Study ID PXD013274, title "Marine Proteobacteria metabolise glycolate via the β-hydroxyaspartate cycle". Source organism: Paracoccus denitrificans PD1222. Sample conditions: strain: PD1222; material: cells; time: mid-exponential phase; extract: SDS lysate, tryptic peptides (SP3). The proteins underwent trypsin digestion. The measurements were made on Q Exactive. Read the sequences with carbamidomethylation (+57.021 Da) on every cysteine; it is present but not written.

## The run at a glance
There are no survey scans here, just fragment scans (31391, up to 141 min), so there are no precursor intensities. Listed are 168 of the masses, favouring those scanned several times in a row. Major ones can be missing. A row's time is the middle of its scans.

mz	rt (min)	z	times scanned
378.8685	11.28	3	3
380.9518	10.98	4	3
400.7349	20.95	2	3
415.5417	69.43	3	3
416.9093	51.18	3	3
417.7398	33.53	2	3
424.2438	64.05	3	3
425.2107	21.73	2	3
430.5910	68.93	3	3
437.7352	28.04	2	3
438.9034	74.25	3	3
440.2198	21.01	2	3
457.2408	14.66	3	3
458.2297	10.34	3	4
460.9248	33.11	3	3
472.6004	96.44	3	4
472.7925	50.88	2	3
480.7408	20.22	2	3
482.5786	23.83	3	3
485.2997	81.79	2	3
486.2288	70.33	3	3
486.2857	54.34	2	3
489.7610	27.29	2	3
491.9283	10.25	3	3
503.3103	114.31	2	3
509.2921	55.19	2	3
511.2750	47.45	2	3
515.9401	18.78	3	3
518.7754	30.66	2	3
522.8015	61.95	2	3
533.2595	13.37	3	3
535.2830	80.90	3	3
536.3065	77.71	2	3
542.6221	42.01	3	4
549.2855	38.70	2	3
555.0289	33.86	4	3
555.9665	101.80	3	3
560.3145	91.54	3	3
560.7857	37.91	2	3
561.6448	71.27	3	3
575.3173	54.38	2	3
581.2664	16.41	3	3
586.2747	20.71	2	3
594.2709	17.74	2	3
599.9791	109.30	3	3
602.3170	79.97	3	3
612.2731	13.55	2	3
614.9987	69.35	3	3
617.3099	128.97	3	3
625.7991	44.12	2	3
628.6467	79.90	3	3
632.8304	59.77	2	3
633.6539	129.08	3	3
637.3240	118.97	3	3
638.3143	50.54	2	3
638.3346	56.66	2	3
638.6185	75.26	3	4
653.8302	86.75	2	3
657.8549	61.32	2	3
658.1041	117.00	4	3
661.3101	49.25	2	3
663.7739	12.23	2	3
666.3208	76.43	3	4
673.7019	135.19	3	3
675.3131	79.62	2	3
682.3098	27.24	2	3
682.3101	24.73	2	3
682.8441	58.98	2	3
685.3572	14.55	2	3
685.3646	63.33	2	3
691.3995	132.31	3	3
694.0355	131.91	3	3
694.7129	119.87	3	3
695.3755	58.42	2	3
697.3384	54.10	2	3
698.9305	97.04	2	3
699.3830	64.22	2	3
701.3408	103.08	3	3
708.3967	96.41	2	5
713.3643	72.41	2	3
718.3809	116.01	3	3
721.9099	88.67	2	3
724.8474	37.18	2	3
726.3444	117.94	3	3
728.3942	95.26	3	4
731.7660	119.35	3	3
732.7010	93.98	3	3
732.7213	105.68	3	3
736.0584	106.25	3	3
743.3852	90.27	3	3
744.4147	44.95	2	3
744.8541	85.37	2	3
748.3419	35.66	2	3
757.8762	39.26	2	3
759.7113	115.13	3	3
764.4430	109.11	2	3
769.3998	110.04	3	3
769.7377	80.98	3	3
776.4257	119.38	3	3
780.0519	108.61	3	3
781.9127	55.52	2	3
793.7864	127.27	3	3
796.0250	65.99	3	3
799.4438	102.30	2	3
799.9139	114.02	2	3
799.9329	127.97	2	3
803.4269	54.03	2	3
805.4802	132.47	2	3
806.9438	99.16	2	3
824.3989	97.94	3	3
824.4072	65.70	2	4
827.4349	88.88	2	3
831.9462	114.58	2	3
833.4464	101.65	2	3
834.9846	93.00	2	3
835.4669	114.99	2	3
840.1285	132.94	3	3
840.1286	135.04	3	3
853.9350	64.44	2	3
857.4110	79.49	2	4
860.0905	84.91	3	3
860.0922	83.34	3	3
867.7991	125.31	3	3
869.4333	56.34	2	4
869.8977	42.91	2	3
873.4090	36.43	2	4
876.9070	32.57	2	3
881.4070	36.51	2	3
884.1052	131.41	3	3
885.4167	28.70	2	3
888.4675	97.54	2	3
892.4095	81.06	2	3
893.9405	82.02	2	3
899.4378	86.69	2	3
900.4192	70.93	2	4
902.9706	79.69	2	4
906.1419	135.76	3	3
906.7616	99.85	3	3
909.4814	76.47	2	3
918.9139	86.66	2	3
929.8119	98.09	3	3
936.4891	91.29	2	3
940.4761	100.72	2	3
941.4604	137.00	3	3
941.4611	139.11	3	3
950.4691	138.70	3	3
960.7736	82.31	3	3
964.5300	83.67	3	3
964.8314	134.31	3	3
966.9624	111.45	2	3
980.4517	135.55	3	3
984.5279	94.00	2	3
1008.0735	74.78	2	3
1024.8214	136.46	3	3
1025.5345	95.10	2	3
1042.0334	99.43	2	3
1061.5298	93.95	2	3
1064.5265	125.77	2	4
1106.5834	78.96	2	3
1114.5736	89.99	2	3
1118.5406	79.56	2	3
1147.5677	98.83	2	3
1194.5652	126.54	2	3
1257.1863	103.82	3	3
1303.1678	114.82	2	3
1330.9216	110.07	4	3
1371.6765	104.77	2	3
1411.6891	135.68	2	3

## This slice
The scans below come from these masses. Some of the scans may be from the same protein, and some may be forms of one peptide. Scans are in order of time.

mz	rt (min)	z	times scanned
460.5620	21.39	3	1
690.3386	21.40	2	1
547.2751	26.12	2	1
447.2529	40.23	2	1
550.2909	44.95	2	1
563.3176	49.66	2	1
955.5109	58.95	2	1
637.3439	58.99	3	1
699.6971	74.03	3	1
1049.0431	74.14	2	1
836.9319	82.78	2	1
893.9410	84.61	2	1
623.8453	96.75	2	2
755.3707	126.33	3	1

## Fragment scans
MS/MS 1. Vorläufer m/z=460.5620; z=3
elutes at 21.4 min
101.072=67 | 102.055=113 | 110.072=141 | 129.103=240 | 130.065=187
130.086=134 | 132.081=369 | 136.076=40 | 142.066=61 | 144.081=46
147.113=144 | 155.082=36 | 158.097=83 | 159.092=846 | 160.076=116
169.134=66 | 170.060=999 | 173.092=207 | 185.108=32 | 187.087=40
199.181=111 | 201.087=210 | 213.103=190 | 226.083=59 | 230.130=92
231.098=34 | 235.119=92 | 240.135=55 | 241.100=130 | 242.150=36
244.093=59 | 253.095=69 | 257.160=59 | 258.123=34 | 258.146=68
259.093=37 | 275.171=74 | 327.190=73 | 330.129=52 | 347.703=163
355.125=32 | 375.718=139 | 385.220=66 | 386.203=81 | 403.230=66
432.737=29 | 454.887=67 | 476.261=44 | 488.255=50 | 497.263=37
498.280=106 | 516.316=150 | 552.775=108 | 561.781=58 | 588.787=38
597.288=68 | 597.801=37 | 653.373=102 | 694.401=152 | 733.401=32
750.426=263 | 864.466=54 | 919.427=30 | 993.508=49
Peptide: WAEENPHLQQK
Est. probability: 0.99
Could also be: none found
From: Ribonucleoside-diphosphate reductase subunit beta (Pden_4378, A1BA98)
Assigned peaks:
| m/z | ion |
|---|---|
| 101.072 | immonium Q |
| 102.055 | immonium E |
| 110.072 | immonium H |
| 129.103 | y1-H2O |
| 130.086 | y1-NH3 |
| 147.113 | y1 |
| 159.092 | immonium W |
| 230.130 | a2 |
| 257.160 | y2-H2O |
| 258.123 | b2 |
| 258.146 | y2-NH3 |
| 275.171 | y2 |
| 327.190 | y5++ |
| 330.129 | int. AEE |
| 375.718 | y6++ |
| 385.220 | y3-H2O |
| 386.203 | y3-NH3 |
| 403.230 | y3 |
| 432.737 | y7++ |
| 454.887 | parent-NH3+++ |
| 476.261 | int. PHLQ |
| 488.255 | y8-H2O++ |
| 497.263 | y8++ |
| 516.316 | y4 |
| 552.775 | y9-H2O++ |
| 561.781 | y9++ |
| 588.787 | y10-NH3++ |
| 653.373 | y5 |
| 733.401 | y6-NH3 |
| 750.426 | y6 |
| 864.466 | y7 |
| 993.508 | y8 |

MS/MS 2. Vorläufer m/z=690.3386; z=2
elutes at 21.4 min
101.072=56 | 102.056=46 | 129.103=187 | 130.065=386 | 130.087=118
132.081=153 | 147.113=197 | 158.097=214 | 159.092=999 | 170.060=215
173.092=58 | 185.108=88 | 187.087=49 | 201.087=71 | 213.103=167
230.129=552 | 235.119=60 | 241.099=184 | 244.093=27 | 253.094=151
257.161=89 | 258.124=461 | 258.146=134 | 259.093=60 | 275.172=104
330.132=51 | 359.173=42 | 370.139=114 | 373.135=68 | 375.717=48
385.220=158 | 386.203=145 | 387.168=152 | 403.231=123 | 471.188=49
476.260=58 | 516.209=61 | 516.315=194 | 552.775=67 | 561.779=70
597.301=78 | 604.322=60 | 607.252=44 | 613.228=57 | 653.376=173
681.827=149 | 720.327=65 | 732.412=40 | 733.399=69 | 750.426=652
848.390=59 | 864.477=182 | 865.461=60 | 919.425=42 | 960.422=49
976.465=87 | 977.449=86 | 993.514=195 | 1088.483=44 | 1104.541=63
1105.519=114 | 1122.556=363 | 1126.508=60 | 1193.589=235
The same neutral mass as scan 1, in a different charge state and at about the same time. Shared peaks include that scan's y3, y4, y5, y6, y6++, y7, y8 and y9++.
Peptide: WAEENPHLQQK
Est. probability: 0.99
Could also be: none found
From: Ribonucleoside-diphosphate reductase subunit beta (Pden_4378, A1BA98)
Assigned peaks:
| m/z | ion |
|---|---|
| 101.072 | immonium Q |
| 102.056 | immonium E |
| 129.103 | y1-H2O |
| 130.087 | y1-NH3 |
| 147.113 | y1 |
| 159.092 | immonium W |
| 173.092 | int. AE-CO |
| 201.087 | int. AE |
| 230.129 | a2 |
| 235.119 | int. PH |
| 244.093 | int. EN |
| 257.161 | y2-H2O |
| 258.124 | b2 |
| 258.146 | y2-NH3 |
| 259.093 | int. EE |
| 275.172 | y2 |
| 330.132 | int. AEE |
| 359.173 | a3 |
| 373.135 | int. EEN |
| 375.717 | y6++ |
| 385.220 | y3-H2O |
| 386.203 | y3-NH3 |
| 387.168 | b3 |
| 403.231 | y3 |
| 476.260 | int. PHLQ |
| 516.209 | b4 |
| 516.315 | y4 |
| 552.775 | y9-H2O++ |
| 561.779 | y9++ |
| 597.301 | y10++ |
| 604.322 | int. PHLQQ |
| 613.228 | b5-NH3 |
| 653.376 | y5 |
| 681.827 | parent-NH3++ |
| 733.399 | y6-NH3 |
| 750.426 | y6 |
| 864.477 | y7 |
| 960.422 | b8-NH3 |
| 977.449 | b8 |
| 993.514 | y8 |
| 1088.483 | b9-NH3 |
| 1104.541 | y9-H2O |
| 1105.519 | b9 |
| 1122.556 | y9 |
| 1193.589 | y10 |

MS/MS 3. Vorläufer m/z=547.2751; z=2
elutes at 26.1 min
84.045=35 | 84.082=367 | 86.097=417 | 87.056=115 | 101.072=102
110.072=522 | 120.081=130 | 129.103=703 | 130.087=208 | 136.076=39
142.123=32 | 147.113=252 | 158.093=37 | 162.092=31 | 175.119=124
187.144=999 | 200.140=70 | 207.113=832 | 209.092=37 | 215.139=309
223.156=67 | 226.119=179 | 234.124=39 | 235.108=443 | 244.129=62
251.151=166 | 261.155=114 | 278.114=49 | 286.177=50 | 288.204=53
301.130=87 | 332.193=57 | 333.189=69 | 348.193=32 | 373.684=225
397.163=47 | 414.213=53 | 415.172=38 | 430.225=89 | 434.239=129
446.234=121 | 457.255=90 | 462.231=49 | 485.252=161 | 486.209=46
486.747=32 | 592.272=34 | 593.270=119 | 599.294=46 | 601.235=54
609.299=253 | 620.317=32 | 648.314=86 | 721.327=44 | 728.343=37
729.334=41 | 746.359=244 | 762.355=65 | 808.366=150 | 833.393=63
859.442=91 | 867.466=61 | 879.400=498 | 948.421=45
Peptide: SFLHYNANK
Est. probability: 0.99
Could also be: none found
From: Ribonucleoside-diphosphate reductase subunit beta (Pden_4378, A1BA98)
Assigned peaks:
| m/z | ion |
|---|---|
| 84.082 | immonium K-NH3 |
| 86.097 | immonium L/I |
| 87.056 | immonium N |
| 110.072 | immonium H |
| 120.081 | immonium F |
| 129.103 | y1-H2O |
| 130.087 | y1-NH3 |
| 136.076 | immonium Y |
| 147.113 | y1 |
| 207.113 | a2 |
| 223.156 | int. LH-CO |
| 234.124 | b4-H2O++ |
| 235.108 | b2 |
| 244.129 | y2-NH3 |
| 251.151 | int. LH |
| 261.155 | y2 |
| 278.114 | int. YN |
| 301.130 | int. HY |
| 332.193 | y3 |
| 348.193 | b3 |
| 373.684 | y6++ |
| 414.213 | int. LHY |
| 415.172 | int. HYN |
| 430.225 | y7++ |
| 446.234 | y4 |
| 457.255 | a4 |
| 485.252 | b4 |
| 486.209 | int. HYNA |
| 592.272 | y5-NH3 |
| 609.299 | y5 |
| 620.317 | a5 |
| 648.314 | b5 |
| 729.334 | y6-NH3 |
| 746.359 | y6 |
| 762.355 | b6 |
| 833.393 | b7 |
| 859.442 | y7 |

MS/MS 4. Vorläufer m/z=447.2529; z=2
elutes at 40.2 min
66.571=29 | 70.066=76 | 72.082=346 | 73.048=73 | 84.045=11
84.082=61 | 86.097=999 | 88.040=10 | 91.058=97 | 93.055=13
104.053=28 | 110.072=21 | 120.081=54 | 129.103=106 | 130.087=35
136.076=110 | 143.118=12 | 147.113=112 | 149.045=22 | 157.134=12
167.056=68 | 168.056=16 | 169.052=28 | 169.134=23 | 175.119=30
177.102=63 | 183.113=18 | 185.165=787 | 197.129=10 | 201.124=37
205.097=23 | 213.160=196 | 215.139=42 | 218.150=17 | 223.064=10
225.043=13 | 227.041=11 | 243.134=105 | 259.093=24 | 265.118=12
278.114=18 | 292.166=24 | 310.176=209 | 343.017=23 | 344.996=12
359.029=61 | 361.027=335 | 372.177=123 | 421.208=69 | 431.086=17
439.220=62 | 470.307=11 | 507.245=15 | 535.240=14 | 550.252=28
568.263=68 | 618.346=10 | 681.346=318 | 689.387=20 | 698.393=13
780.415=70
Peptide: LVLEEYK
Est. probability: 0.99
Could also be: none found
From: Ribonucleoside-diphosphate reductase subunit beta (Pden_4378, A1BA98)
Assigned peaks:
| m/z | ion |
|---|---|
| 72.082 | immonium V |
| 84.045 | immonium E-H2O |
| 84.082 | immonium K-NH3 |
| 86.097 | immonium L/I |
| 129.103 | y1-H2O |
| 130.087 | y1-NH3 |
| 136.076 | immonium Y |
| 147.113 | y1 |
| 185.165 | a2 |
| 213.160 | b2 |
| 215.139 | int. LE-CO |
| 243.134 | int. LE |
| 259.093 | int. EE |
| 292.166 | y2-H2O |
| 310.176 | y2 |
| 372.177 | int. LEE |
| 421.208 | y3-H2O |
| 439.220 | y3 |
| 535.240 | int. LEEY |
| 550.252 | y4-H2O |
| 568.263 | y4 |
| 681.346 | y5 |
| 780.415 | y6 |

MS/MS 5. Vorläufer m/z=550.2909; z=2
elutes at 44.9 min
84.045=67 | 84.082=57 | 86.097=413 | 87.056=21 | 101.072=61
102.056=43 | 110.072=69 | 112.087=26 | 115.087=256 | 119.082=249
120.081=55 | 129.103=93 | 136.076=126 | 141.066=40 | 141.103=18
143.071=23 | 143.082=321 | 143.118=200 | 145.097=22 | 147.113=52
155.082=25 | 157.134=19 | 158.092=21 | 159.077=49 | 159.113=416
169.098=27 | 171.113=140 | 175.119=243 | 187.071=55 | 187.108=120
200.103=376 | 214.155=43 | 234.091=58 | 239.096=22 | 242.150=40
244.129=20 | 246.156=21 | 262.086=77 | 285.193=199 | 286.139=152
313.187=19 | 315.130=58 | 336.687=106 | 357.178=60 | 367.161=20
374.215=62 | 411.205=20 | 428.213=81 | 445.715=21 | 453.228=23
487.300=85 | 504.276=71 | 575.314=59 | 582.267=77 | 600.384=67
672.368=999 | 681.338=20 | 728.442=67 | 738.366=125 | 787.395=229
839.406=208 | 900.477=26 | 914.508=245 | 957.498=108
Peptide: AAGLDPASLER
Est. probability: 0.99
Could also be: none found
From: 2-nitropropane dioxygenase, NPD (Pden_2823, A1B5W3)
Assigned peaks:
| m/z | ion |
|---|---|
| 84.045 | immonium E-H2O |
| 86.097 | immonium L/I |
| 102.056 | immonium E |
| 112.087 | immonium R-NH3 |
| 115.087 | a2 |
| 141.066 | int. AS-H2O |
| 141.103 | int. PA-CO |
| 143.082 | b2 |
| 143.118 | int. GL-CO |
| 158.092 | y1-NH3 |
| 159.077 | int. AS |
| 169.098 | int. PA |
| 171.113 | int. GL |
| 175.119 | y1 |
| 200.103 | b3 |
| 242.150 | int. AGL |
| 285.193 | a4 |
| 286.139 | int. GLD |
| 313.187 | b4 |
| 336.687 | y6++ |
| 357.178 | int. AGLD |
| 428.213 | b5 |
| 504.276 | y4 |
| 575.314 | y5 |
| 672.368 | y6 |
| 787.395 | y7 |
| 900.477 | y8 |
| 957.498 | y9 |
Looks chimeric with: SVGEQLLQAR (2+), giving b2 187.108, b3 244.129, y2 246.156, y3 374.215, y4 487.300, y5 600.384, y6 728.442, y8 914.508

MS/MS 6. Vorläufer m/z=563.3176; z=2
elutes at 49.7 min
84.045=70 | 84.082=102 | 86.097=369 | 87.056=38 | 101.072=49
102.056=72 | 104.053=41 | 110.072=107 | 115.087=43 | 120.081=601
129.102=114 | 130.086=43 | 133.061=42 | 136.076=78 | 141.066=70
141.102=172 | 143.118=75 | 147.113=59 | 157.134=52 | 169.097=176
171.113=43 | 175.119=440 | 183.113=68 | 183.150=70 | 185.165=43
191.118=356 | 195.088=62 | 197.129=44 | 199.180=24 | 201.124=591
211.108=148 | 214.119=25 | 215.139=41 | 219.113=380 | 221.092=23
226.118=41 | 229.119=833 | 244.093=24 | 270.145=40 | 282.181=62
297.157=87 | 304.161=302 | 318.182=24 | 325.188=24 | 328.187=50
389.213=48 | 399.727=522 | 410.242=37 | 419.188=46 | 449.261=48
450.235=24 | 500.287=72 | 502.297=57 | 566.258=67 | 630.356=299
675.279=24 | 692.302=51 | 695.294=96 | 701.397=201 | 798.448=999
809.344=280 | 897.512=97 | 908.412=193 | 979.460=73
Peptide: EVVPAGALVDR
Est. probability: 0.99
Could also be: none found
From: 2-nitropropane dioxygenase, NPD (Pden_2823, A1B5W3)
Assigned peaks:
| m/z | ion |
|---|---|
| 84.045 | immonium E-H2O |
| 86.097 | immonium L/I |
| 102.056 | a1 |
| 141.102 | int. PA-CO |
| 169.097 | int. PA |
| 175.119 | y1 |
| 197.129 | int. VP |
| 201.124 | a2 |
| 211.108 | b2-H2O |
| 226.118 | int. PAG |
| 229.119 | b2 |
| 297.157 | int. PAGA |
| 325.188 | int. VPAG |
| 328.187 | b3 |
| 389.213 | y3 |
| 399.727 | y8++ |
| 410.242 | int. PAGAL |
| 449.261 | y9++ |
| 502.297 | y4 |
| 630.356 | y6 |
| 701.397 | y7 |
| 798.448 | y8 |
| 897.512 | y9 |
Looks chimeric with: FAVNEFDER (2+), giving b2 219.113, y2 304.161, b3 318.182, y3 419.188, y4 566.258, y6 809.344, y7 908.412

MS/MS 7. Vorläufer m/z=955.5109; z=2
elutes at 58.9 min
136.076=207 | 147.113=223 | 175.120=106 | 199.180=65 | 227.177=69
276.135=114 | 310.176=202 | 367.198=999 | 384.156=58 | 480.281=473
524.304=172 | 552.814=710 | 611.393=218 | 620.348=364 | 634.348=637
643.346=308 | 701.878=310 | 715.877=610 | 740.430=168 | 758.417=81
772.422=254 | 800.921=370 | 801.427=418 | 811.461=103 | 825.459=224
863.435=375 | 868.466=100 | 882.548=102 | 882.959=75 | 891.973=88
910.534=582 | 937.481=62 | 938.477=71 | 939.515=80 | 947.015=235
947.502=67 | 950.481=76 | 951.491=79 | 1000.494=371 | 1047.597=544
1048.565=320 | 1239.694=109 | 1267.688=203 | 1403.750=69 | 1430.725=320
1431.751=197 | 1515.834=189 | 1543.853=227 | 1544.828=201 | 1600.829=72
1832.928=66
Peptide: LIIRDEAVHGYYIGYK
Est. probability: 0.99
Could also be: none found
From: Ribonucleoside-diphosphate reductase subunit beta (Pden_4378, A1BA98)
Assigned peaks:
| m/z | ion |
|---|---|
| 136.076 | immonium Y |
| 147.113 | y1 |
| 199.180 | a2 |
| 227.177 | b2 |
| 310.176 | y2 |
| 367.198 | y3 |
| 384.156 | int. GYY |
| 480.281 | y4 |
| 524.304 | b9++ |
| 552.814 | b10++ |
| 611.393 | b5 |
| 634.348 | b11++ |
| 643.346 | y5 |
| 715.877 | b12++ |
| 740.430 | b6 |
| 772.422 | b13++ |
| 800.921 | b14++ |
| 801.427 | b14++ iso1 |
| 811.461 | b7 |
| 863.435 | y7 |
| 882.548 | a8 |
| 910.534 | b8 |
| 947.015 | parent-NH3++ |
| 1000.494 | y8 |
| 1047.597 | b9 |
| 1239.694 | a11 |
| 1267.688 | b11 |
| 1430.725 | b12 |
| 1515.834 | a13 |
| 1543.853 | b13 |
| 1600.829 | b14 |

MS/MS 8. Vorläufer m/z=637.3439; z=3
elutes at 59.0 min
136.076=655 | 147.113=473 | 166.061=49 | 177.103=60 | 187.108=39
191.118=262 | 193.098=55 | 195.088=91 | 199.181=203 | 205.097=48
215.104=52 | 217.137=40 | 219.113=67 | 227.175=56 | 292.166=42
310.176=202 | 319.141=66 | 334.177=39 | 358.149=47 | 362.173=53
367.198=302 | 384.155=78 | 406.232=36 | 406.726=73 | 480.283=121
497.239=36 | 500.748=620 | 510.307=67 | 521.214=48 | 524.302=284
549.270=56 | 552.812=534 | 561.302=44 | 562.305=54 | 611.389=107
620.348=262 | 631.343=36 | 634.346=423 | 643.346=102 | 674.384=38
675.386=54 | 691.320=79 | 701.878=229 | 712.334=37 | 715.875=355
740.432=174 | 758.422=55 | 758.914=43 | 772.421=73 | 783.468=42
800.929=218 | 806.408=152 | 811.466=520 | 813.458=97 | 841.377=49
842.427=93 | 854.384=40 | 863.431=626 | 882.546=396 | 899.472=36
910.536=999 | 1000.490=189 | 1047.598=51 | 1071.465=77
The same neutral mass as scan 7, in a different charge state and at about the same time. Shared peaks include scan 7's b14++, y1, y2, y3, y4, y5, y7 and y8.
Peptide: LIIRDEAVHGYYIGYK
Est. probability: 0.99
Could also be: none found
From: Ribonucleoside-diphosphate reductase subunit beta (Pden_4378, A1BA98)
Assigned peaks:
| m/z | ion |
|---|---|
| 136.076 | immonium Y |
| 147.113 | y1 |
| 195.088 | int. HG |
| 199.181 | a2 |
| 227.175 | b2 |
| 292.166 | y2-H2O |
| 310.176 | y2 |
| 334.177 | int. YIG |
| 358.149 | int. HGY |
| 367.198 | y3 |
| 384.155 | int. GYY |
| 480.283 | y4 |
| 497.239 | int. GYYI |
| 500.748 | y8++ |
| 521.214 | int. HGYY |
| 524.302 | b9++ |
| 552.812 | b10++ |
| 611.389 | b5 |
| 631.343 | parent-H2O+++ |
| 634.346 | b11++ |
| 643.346 | y5 |
| 715.875 | b12++ |
| 740.432 | b6 |
| 772.421 | b13++ |
| 783.468 | a7 |
| 800.929 | b14++ |
| 806.408 | y6 |
| 811.466 | b7 |
| 842.427 | y14++ |
| 863.431 | y7 |
| 882.546 | a8 |
| 910.536 | b8 |
| 1000.490 | y8 |
| 1047.598 | b9 |

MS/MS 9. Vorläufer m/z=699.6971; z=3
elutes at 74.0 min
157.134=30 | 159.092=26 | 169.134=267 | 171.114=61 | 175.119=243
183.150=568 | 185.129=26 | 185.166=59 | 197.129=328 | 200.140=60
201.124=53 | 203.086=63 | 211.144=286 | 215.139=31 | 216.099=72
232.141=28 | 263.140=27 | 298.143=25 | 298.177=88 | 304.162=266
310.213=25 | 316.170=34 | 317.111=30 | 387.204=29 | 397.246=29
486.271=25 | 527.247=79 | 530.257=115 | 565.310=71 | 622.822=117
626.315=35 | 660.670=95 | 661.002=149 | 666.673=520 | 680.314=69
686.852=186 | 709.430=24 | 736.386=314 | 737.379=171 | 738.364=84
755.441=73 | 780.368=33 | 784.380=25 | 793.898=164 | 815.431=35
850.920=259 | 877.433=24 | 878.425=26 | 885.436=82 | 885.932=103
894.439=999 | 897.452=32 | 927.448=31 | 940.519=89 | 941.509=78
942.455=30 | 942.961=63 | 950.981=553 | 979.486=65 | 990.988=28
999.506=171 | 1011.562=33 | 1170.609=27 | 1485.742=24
Peptide: VPLSNDVQSWATLRPEER
Est. probability: 0.99
Could also be: none found
From: Ribonucleoside-diphosphate reductase subunit beta (Pden_4378, A1BA98)
Assigned peaks:
| m/z | ion |
|---|---|
| 159.092 | immonium W |
| 169.134 | a2 |
| 175.119 | y1 |
| 183.150 | int. PL-CO |
| 197.129 | b2 |
| 201.124 | int. LS |
| 211.144 | int. PL |
| 215.139 | int. TL |
| 216.099 | int. QS |
| 298.177 | int. PLS |
| 304.162 | y2 |
| 310.213 | b3 |
| 317.111 | int. SND |
| 397.246 | b4 |
| 486.271 | y8++ |
| 527.247 | int. PLSND |
| 530.257 | y4 |
| 622.822 | y10++ |
| 626.315 | b6 |
| 666.673 | y17+++ |
| 686.852 | y11++ |
| 736.386 | y12++ |
| 793.898 | y13++ |
| 850.920 | y14++ |
| 885.436 | y15-H2O++ |
| 885.932 | y15-NH3++ |
| 894.439 | y15++ |
| 950.981 | y16++ |
| 990.988 | y17-NH3++ |
| 999.506 | y17++ |

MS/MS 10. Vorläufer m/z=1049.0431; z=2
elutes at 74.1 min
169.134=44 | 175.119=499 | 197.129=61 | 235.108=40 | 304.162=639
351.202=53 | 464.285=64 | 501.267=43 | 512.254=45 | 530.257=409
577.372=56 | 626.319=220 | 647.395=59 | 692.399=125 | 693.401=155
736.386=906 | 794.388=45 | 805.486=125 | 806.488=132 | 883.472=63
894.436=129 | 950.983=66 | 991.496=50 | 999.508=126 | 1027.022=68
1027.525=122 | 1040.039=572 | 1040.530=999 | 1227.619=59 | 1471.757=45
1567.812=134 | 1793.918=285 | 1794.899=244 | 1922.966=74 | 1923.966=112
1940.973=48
The same neutral mass as scan 9, at another charge and at about the same time. Shared peaks include scan 9's b6, y1, y2, y4, y12++, y15++, y16++ and y17++.
Peptide: VPLSNDVQSWATLRPEER
Est. probability: 0.90
Could also be: none found
From: Ribonucleoside-diphosphate reductase subunit beta (Pden_4378, A1BA98)
Assigned peaks:
| m/z | ion |
|---|---|
| 169.134 | a2 |
| 175.119 | y1 |
| 197.129 | b2 |
| 304.162 | y2 |
| 512.254 | y4-H2O |
| 530.257 | y4 |
| 626.319 | b6 |
| 736.386 | y12++ |
| 883.472 | y7-NH3 |
| 894.436 | y15++ |
| 950.983 | y16++ |
| 999.508 | y17++ |
| 1040.039 | parent-H2O++ |
| 1040.530 | parent-NH3++ |
| 1227.619 | y10-NH3 |
| 1471.757 | y12 |
| 1567.812 | b14 |
| 1793.918 | b16 |
| 1922.966 | b17 |
| 1923.966 | b17 iso1 |

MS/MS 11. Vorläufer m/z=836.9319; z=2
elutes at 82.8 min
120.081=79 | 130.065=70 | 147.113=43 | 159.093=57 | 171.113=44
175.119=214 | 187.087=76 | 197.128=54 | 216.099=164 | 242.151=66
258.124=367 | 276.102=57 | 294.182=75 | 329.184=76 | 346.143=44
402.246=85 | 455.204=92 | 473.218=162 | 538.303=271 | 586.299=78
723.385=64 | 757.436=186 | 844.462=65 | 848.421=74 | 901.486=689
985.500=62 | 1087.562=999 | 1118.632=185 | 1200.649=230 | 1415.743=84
Peptide: AWSQIWGSGQGIGAVR
Est. probability: 0.99
Could also be: none found
From: 2-nitropropane dioxygenase, NPD (Pden_2823, A1B5W3)
Assigned peaks:
| m/z | ion |
|---|---|
| 159.093 | immonium W |
| 171.113 | int. GI |
| 175.119 | y1 |
| 216.099 | int. SQ |
| 242.151 | int. QI |
| 258.124 | b2 |
| 329.184 | int. SQI |
| 402.246 | y4 |
| 455.204 | b4-H2O |
| 473.218 | b4 |
| 586.299 | b5 |
| 757.436 | y8 |
| 844.462 | y9 |
| 901.486 | y10 |
| 1087.562 | y11 |
| 1200.649 | y12 |
| 1415.743 | y14 |

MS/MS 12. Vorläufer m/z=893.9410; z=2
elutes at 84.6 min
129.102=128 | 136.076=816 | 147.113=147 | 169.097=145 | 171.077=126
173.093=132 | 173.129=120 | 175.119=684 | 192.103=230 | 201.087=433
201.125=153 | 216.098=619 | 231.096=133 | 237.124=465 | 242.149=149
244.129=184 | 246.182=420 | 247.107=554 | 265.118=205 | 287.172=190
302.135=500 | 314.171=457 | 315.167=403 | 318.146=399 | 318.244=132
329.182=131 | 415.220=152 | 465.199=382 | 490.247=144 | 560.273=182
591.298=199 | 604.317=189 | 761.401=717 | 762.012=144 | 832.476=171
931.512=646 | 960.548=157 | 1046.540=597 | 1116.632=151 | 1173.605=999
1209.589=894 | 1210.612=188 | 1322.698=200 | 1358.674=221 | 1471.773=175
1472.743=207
Peptide: YTAELYDGIGLTEDVK
Est. probability: 0.99
Could also be: none found
From: Ribonucleoside-diphosphate reductase subunit beta (Pden_4378, A1BA98)
Assigned peaks:
| m/z | ion |
|---|---|
| 129.102 | y1-H2O |
| 136.076 | immonium Y |
| 147.113 | y1 |
| 173.093 | int. TA |
| 201.087 | int. AE |
| 231.096 | int. TE |
| 237.124 | a2 |
| 246.182 | y2 |
| 247.107 | b2-H2O |
| 265.118 | b2 |
| 302.135 | int. TAE |
| 314.171 | int. AEL |
| 318.146 | b3-H2O |
| 415.220 | int. TAEL |
| 465.199 | b4 |
| 490.247 | y4 |
| 560.273 | b5-H2O |
| 591.298 | y5 |
| 761.401 | y7 |
| 931.512 | y9 |
| 1046.540 | y10 |
| 1209.589 | y11 |
| 1322.698 | y12 |

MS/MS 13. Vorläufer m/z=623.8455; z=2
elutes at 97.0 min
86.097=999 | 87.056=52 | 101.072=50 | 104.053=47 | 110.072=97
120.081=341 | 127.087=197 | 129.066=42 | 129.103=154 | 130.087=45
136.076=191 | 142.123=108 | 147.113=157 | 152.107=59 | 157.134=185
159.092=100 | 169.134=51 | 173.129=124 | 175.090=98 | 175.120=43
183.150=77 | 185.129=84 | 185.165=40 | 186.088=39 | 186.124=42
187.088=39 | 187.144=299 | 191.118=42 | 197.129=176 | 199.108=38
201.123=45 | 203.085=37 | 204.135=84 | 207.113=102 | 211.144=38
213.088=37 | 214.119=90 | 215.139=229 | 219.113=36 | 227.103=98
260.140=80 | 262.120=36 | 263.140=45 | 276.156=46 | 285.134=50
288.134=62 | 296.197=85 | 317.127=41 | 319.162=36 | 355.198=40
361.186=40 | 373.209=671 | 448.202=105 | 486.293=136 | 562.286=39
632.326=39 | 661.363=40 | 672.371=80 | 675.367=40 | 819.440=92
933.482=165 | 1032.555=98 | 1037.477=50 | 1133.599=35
Peptide: LTVNFWLPEK
Est. probability: 0.99
Could also be: none found
From: Ribonucleoside-diphosphate reductase subunit beta (Pden_4378, A1BA98)
Assigned peaks:
| m/z | ion |
|---|---|
| 86.097 | immonium L/I |
| 87.056 | immonium N |
| 120.081 | immonium F |
| 129.103 | y1-H2O |
| 130.087 | y1-NH3 |
| 147.113 | y1 |
| 159.092 | immonium W |
| 173.129 | int. TV-CO |
| 183.150 | int. LP-CO |
| 186.124 | int. VN-CO |
| 187.144 | a2 |
| 197.129 | b2-H2O |
| 199.108 | int. PE-CO |
| 201.123 | int. TV |
| 211.144 | int. LP |
| 214.119 | int. VN |
| 215.139 | b2 |
| 227.103 | int. PE |
| 262.120 | int. NF |
| 276.156 | y2 |
| 296.197 | b3-H2O |
| 355.198 | y3-H2O |
| 361.186 | int. VNF |
| 373.209 | y3 |
| 448.202 | int. NFW |
| 486.293 | y4 |
| 672.371 | y5 |
| 819.440 | y6 |
| 933.482 | y7 |
| 1032.555 | y8 |
| 1133.599 | y9 |

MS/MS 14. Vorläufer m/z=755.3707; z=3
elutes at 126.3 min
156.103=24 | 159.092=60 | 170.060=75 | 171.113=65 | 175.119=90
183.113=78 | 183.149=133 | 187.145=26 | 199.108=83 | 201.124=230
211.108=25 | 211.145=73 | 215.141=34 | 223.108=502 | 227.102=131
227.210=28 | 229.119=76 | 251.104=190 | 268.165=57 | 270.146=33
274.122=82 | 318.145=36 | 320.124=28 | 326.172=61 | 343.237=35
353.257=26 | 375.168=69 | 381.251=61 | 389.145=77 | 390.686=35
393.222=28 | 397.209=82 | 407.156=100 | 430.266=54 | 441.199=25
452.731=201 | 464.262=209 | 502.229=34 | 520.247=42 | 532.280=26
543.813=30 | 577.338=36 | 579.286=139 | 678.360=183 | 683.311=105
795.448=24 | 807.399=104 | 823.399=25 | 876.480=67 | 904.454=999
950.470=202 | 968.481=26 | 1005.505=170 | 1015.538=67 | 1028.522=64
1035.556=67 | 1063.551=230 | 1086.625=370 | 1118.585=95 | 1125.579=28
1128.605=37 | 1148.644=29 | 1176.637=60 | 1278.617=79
Peptide: SYSSIFSTLCLTPEVDAAFR
Est. probability: 0.99
Could also be: none found
From: Ribonucleoside-diphosphate reductase subunit beta (Pden_4378, A1BA98)
Assigned peaks:
| m/z | ion |
|---|---|
| 171.113 | int. TP-CO |
| 175.119 | y1 |
| 183.113 | int. SI-H2O |
| 187.145 | int. TL-CO |
| 199.108 | int. TP |
| 201.124 | int. SI |
| 211.108 | int. EV-H2O |
| 215.141 | int. TL |
| 223.108 | a2 |
| 227.102 | int. PE |
| 229.119 | int. EV |
| 251.104 | b2 |
| 274.122 | int. LC |
| 320.124 | b3-H2O |
| 326.172 | int. PEV |
| 375.168 | int. TLC |
| 393.222 | y3 |
| 407.156 | b4-H2O |
| 441.199 | int. PEVD |
| 452.731 | y8++ |
| 464.262 | y4 |
| 520.247 | b5-H2O |
| 579.286 | y5 |
| 678.360 | y6 |
| 807.399 | y7 |
| 904.454 | y8 |
| 968.481 | b9-H2O |
| 1005.505 | y9 |
| 1118.585 | y10 |
| 1278.617 | y11 |
Looks chimeric with: NRPEDAPIGLIPIDAIFSPVK (3+), giving y3 343.237, y4 430.266, y5 577.338, b6 683.311, y8 876.480, b9 950.470, b10 1063.551, y10 1086.625, b11 1176.637

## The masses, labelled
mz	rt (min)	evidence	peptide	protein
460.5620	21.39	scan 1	WAEENPHLQQK	Ribonucleoside-diphosphate reductase subunit beta (A1BA98)
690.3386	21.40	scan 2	WAEENPHLQQK	Ribonucleoside-diphosphate reductase subunit beta (A1BA98)
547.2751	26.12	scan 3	SFLHYNANK	Ribonucleoside-diphosphate reductase subunit beta (A1BA98)
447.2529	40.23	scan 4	LVLEEYK	Ribonucleoside-diphosphate reductase subunit beta (A1BA98)
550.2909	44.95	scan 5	AAGLDPASLER	2-nitropropane dioxygenase, NPD (A1B5W3)
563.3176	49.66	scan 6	EVVPAGALVDR	2-nitropropane dioxygenase, NPD (A1B5W3)
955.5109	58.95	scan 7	LIIRDEAVHGYYIGYK	Ribonucleoside-diphosphate reductase subunit beta (A1BA98)
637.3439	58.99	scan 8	LIIRDEAVHGYYIGYK	Ribonucleoside-diphosphate reductase subunit beta (A1BA98)
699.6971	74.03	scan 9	VPLSNDVQSWATLRPEER	Ribonucleoside-diphosphate reductase subunit beta (A1BA98)
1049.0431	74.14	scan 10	VPLSNDVQSWATLRPEER	Ribonucleoside-diphosphate reductase subunit beta (A1BA98)
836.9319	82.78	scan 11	AWSQIWGSGQGIGAVR	2-nitropropane dioxygenase, NPD (A1B5W3)
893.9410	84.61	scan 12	YTAELYDGIGLTEDVK	Ribonucleoside-diphosphate reductase subunit beta (A1BA98)
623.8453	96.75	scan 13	LTVNFWLPEK	Ribonucleoside-diphosphate reductase subunit beta (A1BA98)
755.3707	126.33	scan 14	SYSSIFSTLCLTPEVDAAFR	Ribonucleoside-diphosphate reductase subunit beta (A1BA98)

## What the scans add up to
- Scans 1, 2, 3, 4, 7, 8, 9, 10, 12, 13 and 14: 8 peptides of Ribonucleoside-diphosphate reductase subunit beta (Pden_4378, A1BA98). These scans cover residues 36-63, 114-144, 147-153, 198-213 and 247-271 of its 329 residues.
- Scans 5, 6 and 11: 3 peptides of 2-nitropropane dioxygenase, NPD (Pden_2823, A1B5W3). These scans cover residues 228-238 and 255-281 of its 295 residues.